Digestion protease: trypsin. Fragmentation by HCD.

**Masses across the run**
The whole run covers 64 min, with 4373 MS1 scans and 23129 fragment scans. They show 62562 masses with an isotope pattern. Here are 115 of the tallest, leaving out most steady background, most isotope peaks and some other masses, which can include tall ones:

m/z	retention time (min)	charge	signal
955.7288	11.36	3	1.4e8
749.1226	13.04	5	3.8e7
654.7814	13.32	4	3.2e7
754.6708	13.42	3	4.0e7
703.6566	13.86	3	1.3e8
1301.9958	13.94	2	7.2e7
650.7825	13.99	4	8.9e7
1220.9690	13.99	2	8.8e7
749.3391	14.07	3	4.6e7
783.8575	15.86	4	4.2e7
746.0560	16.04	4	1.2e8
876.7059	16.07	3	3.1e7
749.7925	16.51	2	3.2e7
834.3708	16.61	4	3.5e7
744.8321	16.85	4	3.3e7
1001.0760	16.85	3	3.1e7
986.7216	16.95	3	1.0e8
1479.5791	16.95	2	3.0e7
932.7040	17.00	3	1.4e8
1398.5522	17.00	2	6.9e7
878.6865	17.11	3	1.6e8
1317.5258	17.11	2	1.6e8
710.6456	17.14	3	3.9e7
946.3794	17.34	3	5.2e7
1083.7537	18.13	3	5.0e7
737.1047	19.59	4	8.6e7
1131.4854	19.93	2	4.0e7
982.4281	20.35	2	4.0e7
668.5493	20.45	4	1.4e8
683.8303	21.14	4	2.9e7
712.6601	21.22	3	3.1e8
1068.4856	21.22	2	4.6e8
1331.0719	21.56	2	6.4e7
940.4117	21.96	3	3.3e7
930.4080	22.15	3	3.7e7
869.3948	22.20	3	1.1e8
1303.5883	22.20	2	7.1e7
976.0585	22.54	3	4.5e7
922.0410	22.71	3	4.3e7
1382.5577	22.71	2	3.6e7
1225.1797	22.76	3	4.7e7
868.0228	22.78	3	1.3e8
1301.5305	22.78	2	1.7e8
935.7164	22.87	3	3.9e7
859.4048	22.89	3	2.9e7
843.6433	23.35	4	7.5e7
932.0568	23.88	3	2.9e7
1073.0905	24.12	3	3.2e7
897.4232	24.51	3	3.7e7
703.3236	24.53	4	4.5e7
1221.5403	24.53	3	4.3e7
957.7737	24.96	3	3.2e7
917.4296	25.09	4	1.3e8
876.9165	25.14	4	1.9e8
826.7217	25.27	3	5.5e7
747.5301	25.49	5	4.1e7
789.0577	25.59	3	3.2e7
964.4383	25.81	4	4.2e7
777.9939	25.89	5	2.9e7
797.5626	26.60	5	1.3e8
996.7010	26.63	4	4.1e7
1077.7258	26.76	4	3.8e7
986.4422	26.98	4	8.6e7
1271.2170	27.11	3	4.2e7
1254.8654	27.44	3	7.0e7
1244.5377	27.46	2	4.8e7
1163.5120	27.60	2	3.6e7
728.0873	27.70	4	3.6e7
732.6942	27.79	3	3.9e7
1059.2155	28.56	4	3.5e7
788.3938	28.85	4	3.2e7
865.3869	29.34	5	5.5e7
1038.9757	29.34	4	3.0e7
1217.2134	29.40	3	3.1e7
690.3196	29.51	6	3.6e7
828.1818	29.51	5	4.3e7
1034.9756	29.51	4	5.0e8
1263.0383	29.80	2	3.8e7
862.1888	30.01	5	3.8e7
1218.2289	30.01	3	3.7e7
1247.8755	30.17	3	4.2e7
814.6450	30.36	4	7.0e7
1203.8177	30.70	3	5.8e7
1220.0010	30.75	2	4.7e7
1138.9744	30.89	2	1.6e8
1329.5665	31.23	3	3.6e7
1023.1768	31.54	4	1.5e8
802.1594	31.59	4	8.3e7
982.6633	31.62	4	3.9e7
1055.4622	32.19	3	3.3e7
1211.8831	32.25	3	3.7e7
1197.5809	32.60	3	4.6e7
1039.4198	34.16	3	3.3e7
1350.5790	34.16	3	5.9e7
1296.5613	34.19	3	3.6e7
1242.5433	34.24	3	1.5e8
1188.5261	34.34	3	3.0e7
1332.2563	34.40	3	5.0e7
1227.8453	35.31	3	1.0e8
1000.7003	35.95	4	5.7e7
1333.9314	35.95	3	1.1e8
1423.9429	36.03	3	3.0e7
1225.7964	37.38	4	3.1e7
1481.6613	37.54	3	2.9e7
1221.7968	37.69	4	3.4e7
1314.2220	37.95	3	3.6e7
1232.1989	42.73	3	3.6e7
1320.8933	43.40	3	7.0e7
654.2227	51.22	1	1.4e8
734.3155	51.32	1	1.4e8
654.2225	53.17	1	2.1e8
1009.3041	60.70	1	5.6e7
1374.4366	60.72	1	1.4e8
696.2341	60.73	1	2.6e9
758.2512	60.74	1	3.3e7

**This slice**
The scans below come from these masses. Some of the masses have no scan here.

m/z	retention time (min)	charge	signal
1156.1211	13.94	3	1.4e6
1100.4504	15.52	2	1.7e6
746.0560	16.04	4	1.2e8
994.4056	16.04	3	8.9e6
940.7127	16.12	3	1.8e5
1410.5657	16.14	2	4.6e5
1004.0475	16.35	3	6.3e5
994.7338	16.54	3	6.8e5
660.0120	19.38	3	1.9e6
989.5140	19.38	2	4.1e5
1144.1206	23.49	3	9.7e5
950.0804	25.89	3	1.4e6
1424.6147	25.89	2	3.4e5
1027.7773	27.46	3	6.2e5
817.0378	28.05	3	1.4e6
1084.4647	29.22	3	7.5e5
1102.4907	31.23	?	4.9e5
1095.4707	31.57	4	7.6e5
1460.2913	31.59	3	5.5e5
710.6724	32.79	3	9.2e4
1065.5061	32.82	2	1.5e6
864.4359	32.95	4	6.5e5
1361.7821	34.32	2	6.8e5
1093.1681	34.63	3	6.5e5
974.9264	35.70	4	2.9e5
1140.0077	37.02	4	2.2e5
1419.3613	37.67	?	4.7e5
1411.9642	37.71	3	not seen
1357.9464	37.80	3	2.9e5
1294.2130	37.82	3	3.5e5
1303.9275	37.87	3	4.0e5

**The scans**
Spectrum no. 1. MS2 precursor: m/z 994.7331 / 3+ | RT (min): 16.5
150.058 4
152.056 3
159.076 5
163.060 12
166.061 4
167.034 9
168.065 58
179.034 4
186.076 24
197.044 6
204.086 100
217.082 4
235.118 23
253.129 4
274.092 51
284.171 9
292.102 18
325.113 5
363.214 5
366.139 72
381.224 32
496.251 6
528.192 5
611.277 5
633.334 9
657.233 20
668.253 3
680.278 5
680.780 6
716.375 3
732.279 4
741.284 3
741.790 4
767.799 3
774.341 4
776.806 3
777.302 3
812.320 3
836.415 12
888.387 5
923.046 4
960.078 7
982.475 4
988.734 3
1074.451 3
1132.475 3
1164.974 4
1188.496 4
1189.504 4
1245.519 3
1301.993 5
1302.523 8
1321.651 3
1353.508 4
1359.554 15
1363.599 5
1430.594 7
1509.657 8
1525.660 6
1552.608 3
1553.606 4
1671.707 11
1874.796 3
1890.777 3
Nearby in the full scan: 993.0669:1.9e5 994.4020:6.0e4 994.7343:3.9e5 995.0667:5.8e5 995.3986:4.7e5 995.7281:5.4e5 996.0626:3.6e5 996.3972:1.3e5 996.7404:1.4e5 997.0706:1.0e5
Suggested sequence: TDN[Deamidated]AGDQHGGGGGGGGGAGAAGGGGGGENYDDPHK
Conf.: moderate
Competing matches: TDNAGDQ[Deamidated]HGGGGGGGGGAGAAGGGGGGENYDDPHK (very weak)
Identified fragments under the best match: {"217.082": "b2", "284.171": "y2", "363.214": "y3-H2O", "381.224": "y3", "496.251": "y4", "611.277": "y5", "668.253": "b17-H2O^2", "680.278": "y14^2", "680.780": "y14^2+i", "732.279": "b19-H2O^2", "741.284": "b19^2", "741.790": "b19^2+i", "767.799": "b20-H2O^2", "774.341": "y6", "776.806": "b20^2", "777.302": "b20^2+i", "812.320": "b21^2", "888.387": "y7", "988.734": "precursor-H2O^3", "1074.451": "y9", "1188.496": "y11", "1189.504": "y11+i", "1245.519": "y12", "1302.523": "y13", "1353.508": "b17", "1359.554": "y14", "1430.594": "y15", "1552.608": "b20", "1553.606": "b20+i"}

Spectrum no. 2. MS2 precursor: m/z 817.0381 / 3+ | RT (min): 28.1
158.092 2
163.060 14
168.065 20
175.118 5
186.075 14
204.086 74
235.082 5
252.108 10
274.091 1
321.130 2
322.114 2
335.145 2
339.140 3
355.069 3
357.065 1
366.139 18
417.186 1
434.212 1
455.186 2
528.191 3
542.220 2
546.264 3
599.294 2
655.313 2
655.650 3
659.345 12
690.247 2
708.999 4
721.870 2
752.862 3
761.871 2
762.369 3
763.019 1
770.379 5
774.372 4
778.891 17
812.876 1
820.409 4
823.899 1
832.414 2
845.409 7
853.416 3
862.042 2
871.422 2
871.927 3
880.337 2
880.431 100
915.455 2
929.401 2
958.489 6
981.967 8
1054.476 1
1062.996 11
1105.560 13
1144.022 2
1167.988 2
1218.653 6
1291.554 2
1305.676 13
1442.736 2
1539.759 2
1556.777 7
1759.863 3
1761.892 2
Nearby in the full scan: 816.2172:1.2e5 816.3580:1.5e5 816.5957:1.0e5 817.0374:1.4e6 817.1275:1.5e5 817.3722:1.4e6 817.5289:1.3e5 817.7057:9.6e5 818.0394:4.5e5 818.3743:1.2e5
Suggested sequence: N[Glycan:HexNAc2Hex3]HSIFLADINQER
Conf.: strong
Identified fragments: {"158.092": "y1-NH3", "168.065": "ox HexNAc-2H2O", "175.118": "y1", "186.075": "ox HexNAc-H2O", "204.086": "ox HexNAc", "235.082": "b2-NH3", "252.108": "b2", "321.130": "b3-H2O", "322.114": "b3-NH3", "339.140": "b3", "366.139": "ox HexHexNAc", "434.212": "b4-H2O", "528.191": "ox Hex2HexNAc", "546.264": "y4", "599.294": "b5", "659.345": "y5", "708.999": "Y3^3", "721.870": "y12^2", "763.019": "Y4^3", "774.372": "y6", "778.891": "Y0^2", "845.409": "y7", "880.431": "b8-H2O", "958.489": "y8", "981.967": "Y2^2", "1062.996": "Y3^2", "1105.560": "y9", "1144.022": "Y4^2", "1218.653": "y10", "1305.676": "y11", "1442.736": "y12", "1556.777": "Y0", "1759.863": "Y1"}

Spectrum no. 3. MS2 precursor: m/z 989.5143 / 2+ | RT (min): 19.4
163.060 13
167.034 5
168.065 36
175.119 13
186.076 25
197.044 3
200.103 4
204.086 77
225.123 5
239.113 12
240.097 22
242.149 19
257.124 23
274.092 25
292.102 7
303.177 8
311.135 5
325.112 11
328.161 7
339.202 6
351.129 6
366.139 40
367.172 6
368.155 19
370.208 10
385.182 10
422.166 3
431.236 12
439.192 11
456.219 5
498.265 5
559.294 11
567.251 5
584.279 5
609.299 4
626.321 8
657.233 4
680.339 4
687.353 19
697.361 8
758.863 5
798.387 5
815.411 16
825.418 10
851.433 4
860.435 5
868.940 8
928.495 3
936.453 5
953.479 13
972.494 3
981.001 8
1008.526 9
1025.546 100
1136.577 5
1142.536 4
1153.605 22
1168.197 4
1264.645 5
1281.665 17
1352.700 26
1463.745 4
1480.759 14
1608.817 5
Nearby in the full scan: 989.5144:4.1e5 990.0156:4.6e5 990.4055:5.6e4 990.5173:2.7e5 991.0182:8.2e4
Suggested sequence: LQQQQAQQPLQQQQQR
Conf.: very strong
Identified fragments: {"175.119": "y1", "200.103": "internal QA", "225.123": "b2-NH3", "242.149": "b2", "257.124": "internal QQ", "303.177": "y2", "328.161": "internal QQA", "339.202": "internal QPL", "370.208": "b3", "385.182": "internal QQQ", "431.236": "y3", "456.219": "internal QQQA", "498.265": "b4", "559.294": "y4", "609.299": "b5-NH3", "626.321": "b5", "680.339": "b6-NH3", "687.353": "y5", "697.361": "b6", "798.387": "y6-NH3", "815.411": "y6", "825.418": "b7", "860.435": "y14-NH3^2", "868.940": "y14^2", "928.495": "y7", "936.453": "b8-NH3", "953.479": "b8", "981.001": "precursor-NH3^2", "1008.526": "y8-NH3", "1025.546": "y8", "1136.577": "y9-NH3", "1153.605": "y9", "1264.645": "y10-NH3", "1281.665": "y10", "1352.700": "y11", "1463.745": "y12-NH3", "1480.759": "y12", "1608.817": "y13"}

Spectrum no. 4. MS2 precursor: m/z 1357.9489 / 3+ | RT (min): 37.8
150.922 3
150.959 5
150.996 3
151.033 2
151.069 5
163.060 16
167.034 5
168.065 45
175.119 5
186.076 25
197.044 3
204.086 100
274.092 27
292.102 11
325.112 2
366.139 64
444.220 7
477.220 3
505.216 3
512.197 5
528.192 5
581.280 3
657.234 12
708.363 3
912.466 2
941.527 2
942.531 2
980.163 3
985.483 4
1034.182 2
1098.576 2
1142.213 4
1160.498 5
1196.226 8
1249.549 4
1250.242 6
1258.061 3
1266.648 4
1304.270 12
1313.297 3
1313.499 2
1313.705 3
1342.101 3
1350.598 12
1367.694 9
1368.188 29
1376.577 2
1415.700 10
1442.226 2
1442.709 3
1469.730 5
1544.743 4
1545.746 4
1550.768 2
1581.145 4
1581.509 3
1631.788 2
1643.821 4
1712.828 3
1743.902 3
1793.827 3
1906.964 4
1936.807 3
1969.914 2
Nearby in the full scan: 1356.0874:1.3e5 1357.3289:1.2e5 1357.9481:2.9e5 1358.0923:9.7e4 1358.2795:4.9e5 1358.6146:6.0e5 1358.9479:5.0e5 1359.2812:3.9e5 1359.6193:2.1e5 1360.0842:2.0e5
Suggested sequence: none found

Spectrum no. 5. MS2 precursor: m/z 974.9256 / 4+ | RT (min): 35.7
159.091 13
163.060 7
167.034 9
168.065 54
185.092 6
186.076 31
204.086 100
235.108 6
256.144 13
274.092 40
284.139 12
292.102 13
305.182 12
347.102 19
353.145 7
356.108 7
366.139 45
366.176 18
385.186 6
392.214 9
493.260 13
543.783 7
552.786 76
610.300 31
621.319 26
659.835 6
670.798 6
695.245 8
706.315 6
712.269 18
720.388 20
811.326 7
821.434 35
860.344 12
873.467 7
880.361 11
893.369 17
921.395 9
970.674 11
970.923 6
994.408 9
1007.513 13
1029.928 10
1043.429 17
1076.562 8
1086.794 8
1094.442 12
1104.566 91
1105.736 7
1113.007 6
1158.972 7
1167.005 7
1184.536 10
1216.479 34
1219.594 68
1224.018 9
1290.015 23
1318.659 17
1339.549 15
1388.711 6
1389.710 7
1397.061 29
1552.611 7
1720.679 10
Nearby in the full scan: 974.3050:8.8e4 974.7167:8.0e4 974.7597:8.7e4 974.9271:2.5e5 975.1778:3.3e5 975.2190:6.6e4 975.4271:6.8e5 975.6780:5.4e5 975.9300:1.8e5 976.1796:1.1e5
Suggested sequence: ADC[Carbamidomethyl]PPGNPAPTSN[Deamidated]HGPDATEAEEDFVDPWTVQTSSAK
Conf.: moderate
Identified fragments: {"159.091": "Imm-W", "256.144": "internal PW-CO", "284.139": "internal PW", "305.182": "y3", "347.102": "b3", "366.176": "internal PPGN", "385.186": "internal PWT", "392.214": "y4", "493.260": "y5", "543.783": "y10-H2O^2", "552.786": "y10^2", "610.300": "y11^2", "621.319": "y6", "659.835": "y12^2", "695.245": "b7-NH3", "712.269": "b7", "720.388": "y7", "821.434": "y8", "880.361": "b9", "970.674": "precursor-NH3^4", "970.923": "precursor-NH3^4+i", "994.408": "b20^2", "1007.513": "y9", "1029.928": "b21^2", "1094.442": "b22^2", "1104.566": "y10", "1158.972": "b23^2", "1216.479": "b24^2", "1219.594": "y11", "1290.015": "b25^2", "1318.659": "y12", "1339.549": "b26^2", "1397.061": "b27^2"}

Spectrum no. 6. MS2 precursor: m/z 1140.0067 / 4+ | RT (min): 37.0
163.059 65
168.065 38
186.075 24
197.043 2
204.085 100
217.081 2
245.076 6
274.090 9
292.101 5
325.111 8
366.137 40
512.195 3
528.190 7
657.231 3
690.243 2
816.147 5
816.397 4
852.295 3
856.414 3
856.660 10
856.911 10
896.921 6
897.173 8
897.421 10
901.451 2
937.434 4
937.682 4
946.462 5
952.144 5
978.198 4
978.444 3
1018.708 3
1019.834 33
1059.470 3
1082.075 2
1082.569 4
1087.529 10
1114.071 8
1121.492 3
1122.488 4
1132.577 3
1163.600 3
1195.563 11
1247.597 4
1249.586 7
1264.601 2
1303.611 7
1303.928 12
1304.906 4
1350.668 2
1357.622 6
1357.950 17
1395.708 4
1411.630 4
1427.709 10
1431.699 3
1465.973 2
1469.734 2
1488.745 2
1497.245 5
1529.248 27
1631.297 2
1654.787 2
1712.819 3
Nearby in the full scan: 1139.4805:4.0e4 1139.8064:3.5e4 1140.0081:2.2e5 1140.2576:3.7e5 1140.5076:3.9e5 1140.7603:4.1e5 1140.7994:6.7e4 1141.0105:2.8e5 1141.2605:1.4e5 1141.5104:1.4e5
Suggested sequence: DEIGNVSTSHLLILDDSVEM[Oxidation]EIRPR carrying about 1703 Da of N-glycan of unsettled composition
Conf.: strong
Identified fragments: {"168.065": "ox HexNAc-2H2O", "186.075": "ox HexNAc-H2O", "204.085": "ox HexNAc", "217.081": "a2", "245.076": "b2", "366.137": "ox HexHexNAc", "512.195": "b5-NH3", "528.190": "ox Hex2HexNAc", "856.414": "Y3^4", "856.660": "Y3^4+i", "856.911": "Y3^4+2i", "896.921": "b17-NH3^2", "897.421": "b17-NH3^2+i", "937.434": "Y5^4", "937.682": "Y5^4+i", "946.462": "y7", "952.144": "Y0^3", "1019.834": "Y1^3", "1082.075": "y19-CH4SO^2", "1082.569": "y19-CH4SO^2+i", "1087.529": "Y2^3", "1114.071": "y19^2", "1132.577": "y9", "1163.600": "y20^2", "1195.563": "Y4^3", "1247.597": "y10", "1249.586": "b12-NH3", "1427.709": "Y0^2", "1529.248": "Y1^2"}

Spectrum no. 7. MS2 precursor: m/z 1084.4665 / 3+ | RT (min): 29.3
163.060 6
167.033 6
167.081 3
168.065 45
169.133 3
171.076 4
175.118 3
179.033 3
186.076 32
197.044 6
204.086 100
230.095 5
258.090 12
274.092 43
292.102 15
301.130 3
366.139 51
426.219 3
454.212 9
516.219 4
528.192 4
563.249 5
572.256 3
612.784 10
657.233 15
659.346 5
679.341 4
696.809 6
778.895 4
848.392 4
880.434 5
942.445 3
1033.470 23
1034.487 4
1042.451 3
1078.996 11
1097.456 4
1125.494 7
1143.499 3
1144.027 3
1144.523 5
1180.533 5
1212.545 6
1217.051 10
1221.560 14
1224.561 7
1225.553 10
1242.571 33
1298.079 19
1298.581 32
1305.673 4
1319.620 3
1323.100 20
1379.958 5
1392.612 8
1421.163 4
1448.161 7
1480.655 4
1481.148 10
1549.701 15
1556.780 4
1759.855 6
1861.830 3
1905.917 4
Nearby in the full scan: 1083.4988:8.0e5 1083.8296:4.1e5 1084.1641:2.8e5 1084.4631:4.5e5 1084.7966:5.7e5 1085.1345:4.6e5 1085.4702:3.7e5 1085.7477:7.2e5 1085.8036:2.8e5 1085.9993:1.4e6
Suggested sequence: N[Glycan:HexNAc3Hex4Fuc1NeuAc1]HSIFLADINQER
Conf.: strong
Identified fragments: {"168.065": "ox HexNAc-2H2O", "175.118": "y1", "186.076": "ox HexNAc-H2O", "204.086": "ox HexNAc", "274.092": "ox NeuAc-H2O", "292.102": "ox NeuAc", "366.139": "ox HexHexNAc", "528.192": "ox Hex2HexNAc", "657.233": "ox HexHexNAcNeuAc", "659.346": "y5", "778.895": "Y0^2", "880.434": "b8-H2O", "1144.027": "Y4^2", "1144.523": "Y4^2+i", "1305.673": "y11", "1556.780": "Y0", "1759.855": "Y1", "1905.917": "Y1+Fuc"}

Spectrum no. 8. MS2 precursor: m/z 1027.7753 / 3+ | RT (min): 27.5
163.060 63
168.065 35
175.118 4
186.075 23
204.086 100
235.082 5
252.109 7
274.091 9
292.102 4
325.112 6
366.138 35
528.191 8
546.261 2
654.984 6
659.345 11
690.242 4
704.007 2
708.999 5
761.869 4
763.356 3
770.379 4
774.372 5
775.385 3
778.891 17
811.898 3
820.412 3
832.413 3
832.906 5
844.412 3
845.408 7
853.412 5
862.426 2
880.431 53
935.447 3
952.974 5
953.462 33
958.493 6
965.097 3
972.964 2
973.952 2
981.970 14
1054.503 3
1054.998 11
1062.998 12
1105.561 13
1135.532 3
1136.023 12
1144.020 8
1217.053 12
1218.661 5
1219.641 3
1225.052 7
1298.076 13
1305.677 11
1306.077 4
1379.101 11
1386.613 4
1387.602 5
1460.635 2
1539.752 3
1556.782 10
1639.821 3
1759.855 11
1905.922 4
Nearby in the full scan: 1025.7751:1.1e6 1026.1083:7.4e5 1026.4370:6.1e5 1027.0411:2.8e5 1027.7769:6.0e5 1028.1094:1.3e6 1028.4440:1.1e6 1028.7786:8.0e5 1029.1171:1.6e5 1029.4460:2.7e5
Suggested sequence: NHSIFLADINQER plus an N-glycan near 1525 Da; its composition is open
Conf.: strong
Identified fragments: {"168.065": "ox HexNAc-2H2O", "175.118": "y1", "186.075": "ox HexNAc-H2O", "204.086": "ox HexNAc", "235.082": "b2-NH3", "252.109": "b2", "366.138": "ox HexHexNAc", "528.191": "ox Hex2HexNAc", "546.261": "y4", "654.984": "Y2^3", "659.345": "y5", "708.999": "Y3^3", "774.372": "y6", "778.891": "Y0^2", "845.408": "y7", "880.431": "b8-H2O", "953.462": "Y1+Fuc^2", "958.493": "y8", "981.970": "Y2^2", "1054.998": "Y2+Fuc^2", "1062.998": "Y3^2", "1105.561": "y9", "1144.020": "Y4^2", "1225.052": "Y5^2", "1305.677": "y11", "1556.782": "Y0", "1759.855": "Y1", "1905.922": "Y1+Fuc"}

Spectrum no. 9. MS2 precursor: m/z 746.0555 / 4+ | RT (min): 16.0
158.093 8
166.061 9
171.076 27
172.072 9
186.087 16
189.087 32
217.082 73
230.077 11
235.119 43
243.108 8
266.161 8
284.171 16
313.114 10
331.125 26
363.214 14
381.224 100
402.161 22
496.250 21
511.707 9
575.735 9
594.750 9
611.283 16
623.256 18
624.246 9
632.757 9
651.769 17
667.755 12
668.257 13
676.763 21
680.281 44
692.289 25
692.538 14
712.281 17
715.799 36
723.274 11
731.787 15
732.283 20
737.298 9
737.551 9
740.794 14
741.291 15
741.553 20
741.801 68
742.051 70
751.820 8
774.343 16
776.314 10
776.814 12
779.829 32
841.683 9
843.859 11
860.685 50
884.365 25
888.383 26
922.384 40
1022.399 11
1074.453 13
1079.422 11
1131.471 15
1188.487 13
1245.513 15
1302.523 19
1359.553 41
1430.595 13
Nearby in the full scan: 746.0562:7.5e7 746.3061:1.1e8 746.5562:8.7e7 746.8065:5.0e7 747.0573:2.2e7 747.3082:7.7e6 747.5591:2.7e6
Suggested sequence: TDNAGDQHGGGGGGGGGAGAAGGGGGGENYDDPHK
Conf.: very strong
Identified fragments: {"158.093": "internal NA-CO", "172.072": "internal GGG", "186.087": "internal NA", "189.087": "a2", "217.082": "b2", "230.077": "internal DN", "235.119": "internal PH", "243.108": "internal NAG", "266.161": "y2-H2O", "284.171": "y2", "313.114": "b3-H2O", "331.125": "b3", "363.214": "y3-H2O", "381.224": "y3", "402.161": "b4", "496.250": "y4", "594.750": "y11^2", "611.283": "y5", "623.256": "y12^2", "651.769": "y13^2", "667.755": "b17-H2O^2", "668.257": "b17-NH3^2", "676.763": "b17^2", "680.281": "y14^2", "712.281": "b18^2", "715.799": "y15^2", "731.787": "b19-H2O^2", "732.283": "b19-NH3^2", "740.794": "b19^2", "741.291": "b19^2+i", "741.553": "precursor-H2O^4", "741.801": "precursor-NH3^4", "742.051": "precursor-NH3^4+i", "774.343": "y6", "776.314": "b20^2", "776.814": "b20^2+i", "779.829": "y17^2", "841.683": "y30^3", "843.859": "y19^2", "860.685": "y31^3", "884.365": "y32^3", "888.383": "y7", "922.384": "y33^3", "1074.453": "y9", "1131.471": "y10", "1188.487": "y11", "1245.513": "y12", "1302.523": "y13", "1359.553": "y14", "1430.595": "y15"}

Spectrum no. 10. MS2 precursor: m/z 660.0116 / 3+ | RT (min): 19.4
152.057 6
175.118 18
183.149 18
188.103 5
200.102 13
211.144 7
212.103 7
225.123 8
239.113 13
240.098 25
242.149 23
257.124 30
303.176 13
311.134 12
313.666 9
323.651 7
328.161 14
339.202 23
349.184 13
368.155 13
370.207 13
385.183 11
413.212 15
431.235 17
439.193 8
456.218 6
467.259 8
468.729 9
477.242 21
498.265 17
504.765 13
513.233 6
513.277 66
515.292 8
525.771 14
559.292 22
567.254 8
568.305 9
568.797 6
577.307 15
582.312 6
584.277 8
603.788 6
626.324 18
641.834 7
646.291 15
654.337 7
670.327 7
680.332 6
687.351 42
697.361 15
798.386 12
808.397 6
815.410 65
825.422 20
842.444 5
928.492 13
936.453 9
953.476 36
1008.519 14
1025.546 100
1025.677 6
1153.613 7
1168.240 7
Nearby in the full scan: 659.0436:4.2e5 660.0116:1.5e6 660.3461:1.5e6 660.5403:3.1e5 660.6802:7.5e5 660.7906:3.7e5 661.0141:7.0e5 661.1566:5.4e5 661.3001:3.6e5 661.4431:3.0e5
The same neutral mass as scan 3, at another charge and at about the same time. Shared peaks include scan 3's y2, y3, y4, y5, y6, y7, y8 and y9.
Suggested sequence: LQQQQAQQPLQQQQQR
Conf.: very strong
Identified fragments: {"175.118": "y1", "183.149": "internal PL-CO", "200.102": "internal QA", "211.144": "internal PL", "225.123": "b2-NH3", "242.149": "b2", "257.124": "internal QQ", "303.176": "y2", "328.161": "internal QQA", "339.202": "internal QPL", "370.207": "b3", "385.183": "internal QQQ", "431.235": "y3", "456.218": "internal QQQA", "467.259": "internal QQPL", "498.265": "b4", "504.765": "y8-NH3^2", "513.277": "y8^2", "559.292": "y4", "568.797": "y9-NH3^2", "577.307": "y9^2", "626.324": "b5", "654.337": "precursor-NH3^3", "670.327": "y5-NH3", "680.332": "b6-NH3", "687.351": "y5", "697.361": "b6", "798.386": "y6-NH3", "808.397": "b7-NH3", "815.410": "y6", "825.422": "b7", "928.492": "y7", "936.453": "b8-NH3", "953.476": "b8", "1008.519": "y8-NH3", "1025.546": "y8", "1153.613": "y9"}

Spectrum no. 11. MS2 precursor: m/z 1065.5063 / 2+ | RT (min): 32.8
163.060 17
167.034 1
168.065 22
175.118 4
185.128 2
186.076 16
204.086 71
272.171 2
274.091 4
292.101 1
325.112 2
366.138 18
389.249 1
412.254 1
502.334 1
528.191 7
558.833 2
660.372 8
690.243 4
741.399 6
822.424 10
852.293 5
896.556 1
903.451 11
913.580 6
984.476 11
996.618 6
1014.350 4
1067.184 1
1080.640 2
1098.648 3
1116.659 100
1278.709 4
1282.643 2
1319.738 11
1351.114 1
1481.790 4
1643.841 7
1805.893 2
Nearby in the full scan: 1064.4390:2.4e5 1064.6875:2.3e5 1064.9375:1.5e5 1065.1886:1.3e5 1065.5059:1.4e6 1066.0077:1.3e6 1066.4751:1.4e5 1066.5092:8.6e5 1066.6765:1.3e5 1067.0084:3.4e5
Suggested sequence: LALNLTLR carrying about 1216 Da of N-glycan of unsettled composition
Conf.: strong
Identified fragments: {"168.065": "ox HexNAc-2H2O", "175.118": "y1", "185.128": "b2", "186.076": "ox HexNAc-H2O", "204.086": "ox HexNAc", "366.138": "ox HexHexNAc", "389.249": "y3", "412.254": "b4", "502.334": "y4", "528.191": "ox Hex2HexNAc", "558.833": "Y1^2", "660.372": "Y2^2", "741.399": "Y3^2", "822.424": "Y4^2", "903.451": "Y5^2", "913.580": "Y0", "1116.659": "Y1", "1319.738": "Y2", "1481.790": "Y3", "1643.841": "Y4", "1805.893": "Y5"}

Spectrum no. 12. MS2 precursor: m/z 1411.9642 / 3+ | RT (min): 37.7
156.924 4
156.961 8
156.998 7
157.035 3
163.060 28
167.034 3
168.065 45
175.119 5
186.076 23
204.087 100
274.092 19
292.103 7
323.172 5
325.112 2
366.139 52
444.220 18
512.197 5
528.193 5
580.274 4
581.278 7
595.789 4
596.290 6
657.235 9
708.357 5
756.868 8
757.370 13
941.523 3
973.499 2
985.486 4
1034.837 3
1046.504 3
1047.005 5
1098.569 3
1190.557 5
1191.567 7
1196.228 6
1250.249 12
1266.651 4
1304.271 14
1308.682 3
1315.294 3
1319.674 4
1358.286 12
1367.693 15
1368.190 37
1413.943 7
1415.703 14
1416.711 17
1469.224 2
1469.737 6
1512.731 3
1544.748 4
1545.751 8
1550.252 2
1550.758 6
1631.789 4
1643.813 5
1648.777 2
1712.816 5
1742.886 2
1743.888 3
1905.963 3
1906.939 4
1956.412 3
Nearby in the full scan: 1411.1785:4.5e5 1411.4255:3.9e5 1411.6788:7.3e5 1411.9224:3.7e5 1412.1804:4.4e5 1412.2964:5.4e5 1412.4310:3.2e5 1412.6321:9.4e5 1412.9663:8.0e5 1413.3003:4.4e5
Suggested sequence: LPNSTIYVVEPGYLGFTVHPGDR, glycosylated (about 1703 Da of glycan, composition uncertain)
Conf.: strong
Identified fragments: {"168.065": "ox HexNAc-2H2O", "175.119": "y1", "186.076": "ox HexNAc-H2O", "204.087": "ox HexNAc", "366.139": "ox HexHexNAc", "444.220": "y4", "528.193": "ox Hex2HexNAc", "581.278": "y5", "708.357": "y13^2", "985.486": "y9", "1098.569": "y10", "1367.693": "Y1^2", "1368.190": "Y1^2+i", "1415.703": "y13", "1416.711": "b13-NH3", "1469.224": "Y2^2", "1469.737": "Y2^2+i", "1544.748": "y14", "1545.751": "y14+i", "1550.252": "Y3^2", "1550.758": "Y3^2+i", "1643.813": "y15", "1742.886": "y16", "1743.888": "y16+i", "1905.963": "y17"}

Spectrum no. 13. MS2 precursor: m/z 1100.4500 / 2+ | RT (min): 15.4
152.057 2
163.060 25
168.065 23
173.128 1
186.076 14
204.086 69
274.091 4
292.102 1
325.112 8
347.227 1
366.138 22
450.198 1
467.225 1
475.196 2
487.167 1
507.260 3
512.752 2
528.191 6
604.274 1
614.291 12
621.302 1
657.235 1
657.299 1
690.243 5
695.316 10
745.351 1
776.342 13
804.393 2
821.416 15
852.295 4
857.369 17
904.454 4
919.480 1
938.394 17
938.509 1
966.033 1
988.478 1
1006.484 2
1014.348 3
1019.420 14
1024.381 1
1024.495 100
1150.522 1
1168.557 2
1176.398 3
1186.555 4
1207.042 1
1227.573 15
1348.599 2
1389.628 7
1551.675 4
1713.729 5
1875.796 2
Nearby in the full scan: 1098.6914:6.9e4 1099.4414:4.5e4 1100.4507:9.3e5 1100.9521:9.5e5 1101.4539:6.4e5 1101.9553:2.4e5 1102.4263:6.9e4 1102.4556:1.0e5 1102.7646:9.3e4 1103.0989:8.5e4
Suggested sequence: SLNC[Carbamidomethyl]TVK plus an N-glycan near 1378 Da; its composition is open
Conf.: strong
Identified fragments: {"168.065": "ox HexNAc-2H2O", "173.128": "a2", "186.076": "ox HexNAc-H2O", "204.086": "ox HexNAc", "347.227": "y3", "366.138": "ox HexHexNAc", "475.196": "b4", "507.260": "y4", "512.752": "Y1^2", "528.191": "ox Hex2HexNAc", "604.274": "y5-NH3", "614.291": "Y2^2", "621.302": "y5", "657.299": "b6-H2O", "695.316": "Y3^2", "776.342": "Y4^2", "821.416": "Y0", "857.369": "Y5^2", "1024.495": "Y1", "1227.573": "Y2", "1389.628": "Y3", "1551.675": "Y4", "1713.729": "Y5"}

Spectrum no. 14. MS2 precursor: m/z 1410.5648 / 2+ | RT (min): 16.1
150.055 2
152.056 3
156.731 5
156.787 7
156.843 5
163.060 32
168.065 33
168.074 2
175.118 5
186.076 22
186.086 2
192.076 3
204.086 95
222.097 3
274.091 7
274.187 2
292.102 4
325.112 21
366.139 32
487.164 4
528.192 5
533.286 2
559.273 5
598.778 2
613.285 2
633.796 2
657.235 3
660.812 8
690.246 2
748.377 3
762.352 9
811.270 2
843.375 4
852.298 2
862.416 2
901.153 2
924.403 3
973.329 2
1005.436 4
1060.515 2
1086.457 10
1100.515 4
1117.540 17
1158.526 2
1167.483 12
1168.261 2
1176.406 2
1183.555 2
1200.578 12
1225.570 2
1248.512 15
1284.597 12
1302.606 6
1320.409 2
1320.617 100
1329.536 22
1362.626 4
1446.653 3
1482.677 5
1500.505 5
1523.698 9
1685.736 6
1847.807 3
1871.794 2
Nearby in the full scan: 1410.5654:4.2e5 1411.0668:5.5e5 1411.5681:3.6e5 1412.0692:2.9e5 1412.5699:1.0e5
Suggested sequence: GPTNNTC[Carbamidomethyl]VVR carrying about 1703 Da of N-glycan of unsettled composition
Conf.: strong
Identified fragments: {"168.065": "ox HexNAc-2H2O", "175.118": "y1", "186.076": "ox HexNAc-H2O", "204.086": "ox HexNAc", "274.187": "y2", "366.139": "ox HexHexNAc", "528.192": "ox Hex2HexNAc", "533.286": "y4", "559.273": "Y0^2", "660.812": "Y1^2", "748.377": "y6", "762.352": "Y2^2", "843.375": "Y3^2", "862.416": "y7", "924.403": "Y4^2", "1005.436": "Y5^2", "1060.515": "y9", "1117.540": "Y0", "1320.617": "Y1", "1523.698": "Y2", "1685.736": "Y3", "1847.807": "Y4"}

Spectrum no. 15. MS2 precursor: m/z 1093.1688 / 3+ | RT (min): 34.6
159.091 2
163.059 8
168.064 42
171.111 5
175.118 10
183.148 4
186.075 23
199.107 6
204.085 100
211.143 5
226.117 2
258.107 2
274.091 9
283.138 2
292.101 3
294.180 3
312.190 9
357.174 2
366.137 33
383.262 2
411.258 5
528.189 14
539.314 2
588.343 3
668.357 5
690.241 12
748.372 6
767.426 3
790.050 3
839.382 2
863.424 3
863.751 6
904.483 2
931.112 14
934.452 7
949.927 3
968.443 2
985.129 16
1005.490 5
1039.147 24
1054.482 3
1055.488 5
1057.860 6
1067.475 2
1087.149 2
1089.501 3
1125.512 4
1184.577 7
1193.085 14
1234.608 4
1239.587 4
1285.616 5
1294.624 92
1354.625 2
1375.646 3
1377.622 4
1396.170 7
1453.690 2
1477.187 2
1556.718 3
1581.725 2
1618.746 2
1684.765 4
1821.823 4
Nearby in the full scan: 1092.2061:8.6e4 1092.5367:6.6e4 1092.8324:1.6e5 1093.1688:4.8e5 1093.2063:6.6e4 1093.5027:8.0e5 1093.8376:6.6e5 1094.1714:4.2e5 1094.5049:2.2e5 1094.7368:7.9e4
Suggested sequence: TPLVQEVHQNFSAWC[Carbamidomethyl]SQVVR carrying about 892 Da of N-glycan of unsettled composition
Conf.: strong
Identified fragments: {"159.091": "Imm-W", "168.064": "ox HexNAc-2H2O", "171.111": "a2", "175.118": "y1", "183.148": "internal PL-CO", "186.075": "ox HexNAc-H2O", "199.107": "b2", "204.085": "ox HexNAc", "211.143": "internal PL", "258.107": "internal QE", "294.180": "b3-H2O", "312.190": "b3", "357.174": "internal VQE", "366.137": "ox HexHexNAc", "383.262": "a4", "411.258": "b4", "528.189": "ox Hex2HexNAc", "539.314": "b5", "588.343": "y5", "668.357": "b6", "748.372": "y6", "767.426": "b7", "863.424": "Y1^3", "863.751": "Y1^3+i", "904.483": "b8", "931.112": "Y2^3", "934.452": "y7", "985.129": "Y3^3", "1005.490": "y8", "1039.147": "Y4^3", "1193.085": "Y0^2", "1239.587": "y10", "1294.624": "Y1^2", "1396.170": "Y2^2", "1477.187": "Y3^2", "1618.746": "y13"}

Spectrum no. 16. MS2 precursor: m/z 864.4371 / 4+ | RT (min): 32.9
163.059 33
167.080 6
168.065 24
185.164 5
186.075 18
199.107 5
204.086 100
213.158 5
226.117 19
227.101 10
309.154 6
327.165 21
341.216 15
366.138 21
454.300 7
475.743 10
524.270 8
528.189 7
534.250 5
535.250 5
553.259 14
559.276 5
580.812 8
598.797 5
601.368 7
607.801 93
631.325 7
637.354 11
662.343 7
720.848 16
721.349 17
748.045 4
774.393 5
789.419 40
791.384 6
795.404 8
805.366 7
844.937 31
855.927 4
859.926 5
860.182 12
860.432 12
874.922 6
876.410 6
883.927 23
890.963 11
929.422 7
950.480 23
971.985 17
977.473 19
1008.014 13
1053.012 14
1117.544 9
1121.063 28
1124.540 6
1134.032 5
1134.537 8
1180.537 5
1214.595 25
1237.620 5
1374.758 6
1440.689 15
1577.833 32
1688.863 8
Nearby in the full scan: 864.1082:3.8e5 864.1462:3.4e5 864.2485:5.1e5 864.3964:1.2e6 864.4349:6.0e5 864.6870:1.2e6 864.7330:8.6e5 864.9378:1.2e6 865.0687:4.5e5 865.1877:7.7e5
Suggested sequence: GISHHVTFAPLLSDNVPQTPEPPTQESQSNVK
Conf.: strong
Identified fragments: {"199.107": "internal TP", "226.117": "internal PQ", "227.101": "internal PE", "309.154": "internal PQT-H2O", "327.165": "internal PQT", "475.743": "b9^2", "524.270": "b10^2", "553.259": "internal PQTPE", "559.276": "y10^2", "580.812": "b11^2", "598.797": "y11-H2O^2", "607.801": "y11^2", "631.325": "b6", "637.354": "b12^2", "662.343": "y6", "720.848": "y13^2", "721.349": "y13^2+i", "791.384": "y7", "795.404": "b15^2", "844.937": "b16^2", "859.926": "precursor-H2O^4", "860.182": "precursor-NH3^4", "860.432": "precursor-NH3^4+i", "874.922": "y16-H2O^2", "883.927": "y16^2", "950.480": "b9", "1008.014": "b19^2", "1117.544": "y10", "1121.063": "b21^2", "1214.595": "y11", "1440.689": "y13", "1688.863": "b16"}

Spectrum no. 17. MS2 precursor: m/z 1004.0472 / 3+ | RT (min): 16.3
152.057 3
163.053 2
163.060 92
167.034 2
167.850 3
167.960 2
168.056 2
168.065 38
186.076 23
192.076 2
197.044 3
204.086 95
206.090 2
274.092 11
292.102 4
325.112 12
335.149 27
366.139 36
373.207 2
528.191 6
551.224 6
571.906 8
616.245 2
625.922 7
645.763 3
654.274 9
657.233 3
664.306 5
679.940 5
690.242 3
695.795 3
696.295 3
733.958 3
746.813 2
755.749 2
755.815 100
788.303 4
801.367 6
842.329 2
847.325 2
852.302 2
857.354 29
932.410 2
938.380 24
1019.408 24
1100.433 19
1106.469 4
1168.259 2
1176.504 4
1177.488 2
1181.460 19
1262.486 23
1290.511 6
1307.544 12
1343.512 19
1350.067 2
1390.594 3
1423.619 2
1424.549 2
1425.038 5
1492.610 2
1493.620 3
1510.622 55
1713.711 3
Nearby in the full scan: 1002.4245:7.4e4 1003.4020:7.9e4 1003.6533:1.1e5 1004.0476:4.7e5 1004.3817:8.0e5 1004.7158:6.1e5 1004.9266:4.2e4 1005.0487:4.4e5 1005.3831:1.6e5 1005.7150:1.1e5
Suggested sequence: SNSSMHITDC[Carbamidomethyl]R with an N-glycan of about 1703 Da, composition not settled
Conf.: strong
Identified fragments: {"168.065": "ox HexNAc-2H2O", "186.076": "ox HexNAc-H2O", "204.086": "ox HexNAc", "335.149": "y2", "366.139": "ox HexHexNAc", "528.191": "ox Hex2HexNAc", "551.224": "y4", "571.906": "Y2^3", "625.922": "Y3^3", "654.274": "Y0^2", "664.306": "y5", "679.940": "Y4^3", "733.958": "Y5^3", "755.815": "Y1^2", "801.367": "y6", "857.354": "Y2^2", "932.410": "y7", "938.380": "Y3^2", "1019.408": "Y4^2", "1100.433": "Y5^2", "1106.469": "y9", "1307.544": "Y0", "1510.622": "Y1", "1713.711": "Y2"}

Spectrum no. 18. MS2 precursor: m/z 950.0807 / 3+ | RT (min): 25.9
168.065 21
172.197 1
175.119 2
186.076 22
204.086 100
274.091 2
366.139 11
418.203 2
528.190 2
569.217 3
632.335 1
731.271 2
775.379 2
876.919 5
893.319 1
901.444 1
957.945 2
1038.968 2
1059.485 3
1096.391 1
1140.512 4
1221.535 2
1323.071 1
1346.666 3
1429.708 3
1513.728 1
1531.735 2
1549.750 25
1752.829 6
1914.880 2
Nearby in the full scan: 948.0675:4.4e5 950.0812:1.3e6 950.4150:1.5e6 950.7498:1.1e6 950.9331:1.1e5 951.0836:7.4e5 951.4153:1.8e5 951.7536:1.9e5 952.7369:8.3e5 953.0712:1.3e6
Suggested sequence: EIVC[Carbamidomethyl]N[Glycan:HexNAc5Hex3]VTLGGER
Conf.: strong
Identified fragments: {"168.065": "ox HexNAc-2H2O", "175.119": "y1", "186.076": "ox HexNAc-H2O", "204.086": "ox HexNAc", "366.139": "ox HexHexNAc", "418.203": "y4", "528.190": "ox Hex2HexNAc", "632.335": "y6", "775.379": "Y1^2", "876.919": "Y2^2", "957.945": "Y3^2", "1038.968": "Y4^2", "1346.666": "Y0", "1549.750": "Y1", "1752.829": "Y2", "1914.880": "Y3"}

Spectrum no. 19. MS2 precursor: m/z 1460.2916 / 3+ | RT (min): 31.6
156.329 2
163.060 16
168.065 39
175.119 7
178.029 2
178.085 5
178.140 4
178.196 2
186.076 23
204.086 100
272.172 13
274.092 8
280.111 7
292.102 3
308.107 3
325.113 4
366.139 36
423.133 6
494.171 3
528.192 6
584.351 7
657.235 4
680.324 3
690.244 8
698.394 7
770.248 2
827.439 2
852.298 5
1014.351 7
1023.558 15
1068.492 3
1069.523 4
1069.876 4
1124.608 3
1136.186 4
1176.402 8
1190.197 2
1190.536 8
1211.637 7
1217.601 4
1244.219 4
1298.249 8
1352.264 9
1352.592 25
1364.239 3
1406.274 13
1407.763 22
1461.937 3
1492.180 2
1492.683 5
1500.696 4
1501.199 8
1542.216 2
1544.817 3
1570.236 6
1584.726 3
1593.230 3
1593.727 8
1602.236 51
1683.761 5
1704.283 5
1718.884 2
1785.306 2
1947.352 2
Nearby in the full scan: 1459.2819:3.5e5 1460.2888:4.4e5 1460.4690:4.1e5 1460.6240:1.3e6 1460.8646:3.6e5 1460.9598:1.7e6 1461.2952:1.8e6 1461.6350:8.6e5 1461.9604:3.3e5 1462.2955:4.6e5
Suggested sequence: C[Carbamidomethyl]FDAM[Oxidation]EVDALNSSHPVSTPVENPAQIR plus an N-glycan near 1378 Da; its composition is open
Conf.: strong
Identified fragments: {"168.065": "ox HexNAc-2H2O", "175.119": "y1", "186.076": "ox HexNAc-H2O", "204.086": "ox HexNAc", "280.111": "a2", "308.107": "b2", "366.139": "ox HexHexNAc", "423.133": "b3", "494.171": "b4", "528.192": "ox Hex2HexNAc", "584.351": "y5", "698.394": "y6", "770.248": "b6", "827.439": "y7", "1023.558": "y9", "1068.492": "Y1^3", "1124.608": "y10", "1136.186": "Y2^3", "1190.197": "Y3^3", "1190.536": "Y3^3+i", "1211.637": "y11", "1244.219": "Y4^3", "1298.249": "Y5^3", "1407.763": "y13", "1500.696": "Y0^2", "1501.199": "Y0^2+i", "1544.817": "y14", "1602.236": "Y1^2", "1718.884": "y16"}

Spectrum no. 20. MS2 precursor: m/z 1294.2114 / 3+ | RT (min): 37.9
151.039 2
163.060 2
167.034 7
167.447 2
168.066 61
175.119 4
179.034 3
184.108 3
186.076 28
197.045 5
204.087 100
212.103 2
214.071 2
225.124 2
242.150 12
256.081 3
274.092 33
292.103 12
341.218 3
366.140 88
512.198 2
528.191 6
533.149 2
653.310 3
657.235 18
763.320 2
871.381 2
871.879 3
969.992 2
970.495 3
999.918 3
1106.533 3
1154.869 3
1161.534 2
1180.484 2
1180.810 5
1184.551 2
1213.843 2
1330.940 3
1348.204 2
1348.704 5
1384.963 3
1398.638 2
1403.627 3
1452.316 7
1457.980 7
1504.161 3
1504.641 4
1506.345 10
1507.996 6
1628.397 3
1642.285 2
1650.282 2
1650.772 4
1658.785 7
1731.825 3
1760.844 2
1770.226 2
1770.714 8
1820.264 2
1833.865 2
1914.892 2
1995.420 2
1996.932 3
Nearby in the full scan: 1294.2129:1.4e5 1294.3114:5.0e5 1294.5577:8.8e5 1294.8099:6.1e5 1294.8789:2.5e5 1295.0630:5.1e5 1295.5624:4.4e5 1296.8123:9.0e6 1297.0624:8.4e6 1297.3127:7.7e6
Suggested sequence: IQVPDC[Carbamidomethyl]C[Carbamidomethyl]PGFFGTLC[Carbamidomethyl]EPC[Carbamidomethyl]PGGLGGVC[Carbamidomethyl]SGHGQC[Carbamidomethyl]QDR selected as M+1
Conf.: weak
Identified fragments: {"175.119": "y1", "225.124": "b2-NH3", "242.150": "b2", "341.218": "b3", "763.320": "y6", "871.381": "y17^2", "871.879": "y17^2+i", "999.918": "y19^2", "1180.484": "y32^3", "1180.810": "y32^3+i", "1504.161": "y28^2", "1770.226": "y32^2", "1770.714": "y32^2+i"}

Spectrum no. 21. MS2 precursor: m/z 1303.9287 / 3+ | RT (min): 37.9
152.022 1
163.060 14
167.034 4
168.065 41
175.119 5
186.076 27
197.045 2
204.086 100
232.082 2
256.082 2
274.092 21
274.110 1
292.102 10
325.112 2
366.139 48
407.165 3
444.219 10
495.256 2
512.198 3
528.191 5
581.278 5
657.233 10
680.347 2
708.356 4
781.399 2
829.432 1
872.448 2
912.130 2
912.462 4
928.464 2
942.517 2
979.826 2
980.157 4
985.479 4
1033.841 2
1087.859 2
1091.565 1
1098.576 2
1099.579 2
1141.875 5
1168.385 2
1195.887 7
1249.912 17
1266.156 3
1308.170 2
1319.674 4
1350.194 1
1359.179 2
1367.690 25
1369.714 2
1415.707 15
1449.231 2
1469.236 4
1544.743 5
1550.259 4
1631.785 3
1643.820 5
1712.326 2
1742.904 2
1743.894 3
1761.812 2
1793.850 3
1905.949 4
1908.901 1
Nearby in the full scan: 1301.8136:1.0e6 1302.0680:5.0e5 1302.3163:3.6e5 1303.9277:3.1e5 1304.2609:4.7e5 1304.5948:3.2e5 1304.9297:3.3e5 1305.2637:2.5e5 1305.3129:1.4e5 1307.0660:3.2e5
Suggested sequence: LPNSTIYVVEPGYLGFTVHPGDR carrying about 1378 Da of N-glycan of unsettled composition
Conf.: strong
Identified fragments: {"168.065": "ox HexNAc-2H2O", "175.119": "y1", "186.076": "ox HexNAc-H2O", "204.086": "ox HexNAc", "366.139": "ox HexHexNAc", "407.165": "internal HPGD", "444.219": "y4", "495.256": "b5-H2O", "528.191": "ox Hex2HexNAc", "581.278": "y5", "680.347": "y6", "708.356": "y13^2", "781.399": "y7", "912.130": "Y1^3", "912.462": "Y1^3+i", "928.464": "y8", "979.826": "Y2^3", "980.157": "Y2^3+i", "985.479": "y9", "1033.841": "Y3^3", "1087.859": "Y4^3", "1098.576": "y10", "1099.579": "y10+i", "1141.875": "Y5^3", "1266.156": "Y0^2", "1367.690": "Y1^2", "1415.707": "y13", "1469.236": "Y2^2", "1544.743": "y14", "1550.259": "Y3^2", "1643.820": "y15", "1905.949": "y17"}

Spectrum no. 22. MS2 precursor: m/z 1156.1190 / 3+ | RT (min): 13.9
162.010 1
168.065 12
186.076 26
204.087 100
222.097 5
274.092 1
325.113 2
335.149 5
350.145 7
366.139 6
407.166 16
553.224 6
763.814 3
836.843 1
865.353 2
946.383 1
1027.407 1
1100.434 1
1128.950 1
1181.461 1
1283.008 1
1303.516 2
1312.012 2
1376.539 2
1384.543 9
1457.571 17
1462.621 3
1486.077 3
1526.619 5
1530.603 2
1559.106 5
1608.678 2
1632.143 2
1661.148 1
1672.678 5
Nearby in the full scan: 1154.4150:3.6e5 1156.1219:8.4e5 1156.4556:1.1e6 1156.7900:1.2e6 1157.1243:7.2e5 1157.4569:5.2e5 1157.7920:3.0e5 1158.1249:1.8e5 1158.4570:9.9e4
Suggested sequence: not identified

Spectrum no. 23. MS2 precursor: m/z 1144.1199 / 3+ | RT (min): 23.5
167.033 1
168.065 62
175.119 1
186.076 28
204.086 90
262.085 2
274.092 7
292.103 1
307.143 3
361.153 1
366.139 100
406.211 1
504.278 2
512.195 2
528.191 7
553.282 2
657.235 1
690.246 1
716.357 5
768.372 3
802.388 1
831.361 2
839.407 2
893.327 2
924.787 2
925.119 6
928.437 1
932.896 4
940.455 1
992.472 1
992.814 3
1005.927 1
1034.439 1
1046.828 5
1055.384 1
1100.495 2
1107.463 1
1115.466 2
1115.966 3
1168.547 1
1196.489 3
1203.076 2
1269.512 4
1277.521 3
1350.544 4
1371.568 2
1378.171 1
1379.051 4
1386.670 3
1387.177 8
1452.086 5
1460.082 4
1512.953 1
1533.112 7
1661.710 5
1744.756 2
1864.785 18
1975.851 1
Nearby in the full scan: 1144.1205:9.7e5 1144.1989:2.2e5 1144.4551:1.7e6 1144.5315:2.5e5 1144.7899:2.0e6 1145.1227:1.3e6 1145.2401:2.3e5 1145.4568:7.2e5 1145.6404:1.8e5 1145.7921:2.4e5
Suggested sequence: TC[Carbamidomethyl]VSNC[Carbamidomethyl]TASQFVC[Carbamidomethyl]K plus an N-glycan near 1769 Da; its composition is open
Conf.: strong
Identified fragments: {"168.065": "ox HexNAc-2H2O", "186.076": "ox HexNAc-H2O", "204.086": "ox HexNAc", "262.085": "b2", "307.143": "y2", "361.153": "b3", "366.139": "ox HexHexNAc", "406.211": "y3", "512.195": "ox HexHexNAcFuc", "528.191": "ox Hex2HexNAc", "553.282": "y4", "768.372": "y6", "831.361": "Y0^2", "839.407": "y7", "932.896": "Y1^2", "940.455": "y8", "1005.927": "Y1+Fuc^2", "1034.439": "Y2^2", "1100.495": "y9", "1107.463": "Y2+Fuc^2", "1115.466": "Y3^2", "1115.966": "Y3^2+i", "1196.489": "Y4^2", "1277.521": "Y5^2", "1661.710": "Y0", "1864.785": "Y1"}

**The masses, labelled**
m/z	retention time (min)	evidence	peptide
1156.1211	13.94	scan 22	unlabelled
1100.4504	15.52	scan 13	SLNC[Carbamidomethyl]TVK carrying about 1378 Da of N-glycan of unsettled composition
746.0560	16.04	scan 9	TDNAGDQHGGGGGGGGGAGAAGGGGGGENYDDPHK
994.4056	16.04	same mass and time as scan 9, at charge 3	TDNAGDQHGGGGGGGGGAGAAGGGGGGENYDDPHK
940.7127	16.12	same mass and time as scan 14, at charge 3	GPTNNTC[Carbamidomethyl]VVR carrying about 1703 Da of N-glycan of unsettled composition
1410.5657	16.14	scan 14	GPTNNTC[Carbamidomethyl]VVR plus an N-glycan near 1703 Da; its composition is open
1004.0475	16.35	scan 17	SNSSMHITDC[Carbamidomethyl]R with an N-glycan of about 1703 Da, composition not settled
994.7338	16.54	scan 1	TDN[Deamidated]AGDQHGGGGGGGGGAGAAGGGGGGENYDDPHK (site uncertain)
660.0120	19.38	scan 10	LQQQQAQQPLQQQQQR
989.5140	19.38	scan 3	LQQQQAQQPLQQQQQR
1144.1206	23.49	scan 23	TC[Carbamidomethyl]VSNC[Carbamidomethyl]TASQFVC[Carbamidomethyl]K carrying about 1769 Da of N-glycan of unsettled composition
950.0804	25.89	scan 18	EIVC[Carbamidomethyl]N[Glycan:HexNAc5Hex3]VTLGGER
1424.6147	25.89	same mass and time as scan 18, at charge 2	EIVC[Carbamidomethyl]N[Glycan:HexNAc5Hex3]VTLGGER
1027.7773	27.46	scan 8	NHSIFLADINQER with an N-glycan of about 1525 Da, composition not settled
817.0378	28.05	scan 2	N[Glycan:HexNAc2Hex3]HSIFLADINQER
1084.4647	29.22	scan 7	N[Glycan:HexNAc3Hex4Fuc1NeuAc1]HSIFLADINQER
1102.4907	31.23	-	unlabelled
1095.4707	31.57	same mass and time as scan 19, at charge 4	C[Carbamidomethyl]FDAM[Oxidation]EVDALNSSHPVSTPVENPAQIR, glycosylated (about 1378 Da of glycan, composition uncertain)
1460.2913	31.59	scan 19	C[Carbamidomethyl]FDAM[Oxidation]EVDALNSSHPVSTPVENPAQIR carrying about 1378 Da of N-glycan of unsettled composition
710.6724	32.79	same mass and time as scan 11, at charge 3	LALNLTLR plus an N-glycan near 1216 Da; its composition is open
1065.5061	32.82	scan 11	LALNLTLR with an N-glycan of about 1216 Da, composition not settled
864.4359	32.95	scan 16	GISHHVTFAPLLSDNVPQTPEPPTQESQSNVK
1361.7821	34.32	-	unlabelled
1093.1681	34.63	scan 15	TPLVQEVHQNFSAWC[Carbamidomethyl]SQVVR plus an N-glycan near 892 Da; its composition is open
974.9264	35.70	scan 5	ADC[Carbamidomethyl]PPGNPAPTSN[Deamidated]HGPDATEAEEDFVDPWTVQTSSAK (uncertain)
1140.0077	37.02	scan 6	DEIGNVSTSHLLILDDSVEM[Oxidation]EIRPR carrying about 1703 Da of N-glycan of unsettled composition
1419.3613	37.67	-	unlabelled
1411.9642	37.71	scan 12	LPNSTIYVVEPGYLGFTVHPGDR with an N-glycan of about 1703 Da, composition not settled
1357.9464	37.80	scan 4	unlabelled
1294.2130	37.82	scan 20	IQVPDC[Carbamidomethyl]C[Carbamidomethyl]PGFFGTLC[Carbamidomethyl]EPC[Carbamidomethyl]PGGLGGVC[Carbamidomethyl]SGHGQC[Carbamidomethyl]QDR selected as M+1 (uncertain)
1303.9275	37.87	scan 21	LPNSTIYVVEPGYLGFTVHPGDR carrying about 1378 Da of N-glycan of unsettled composition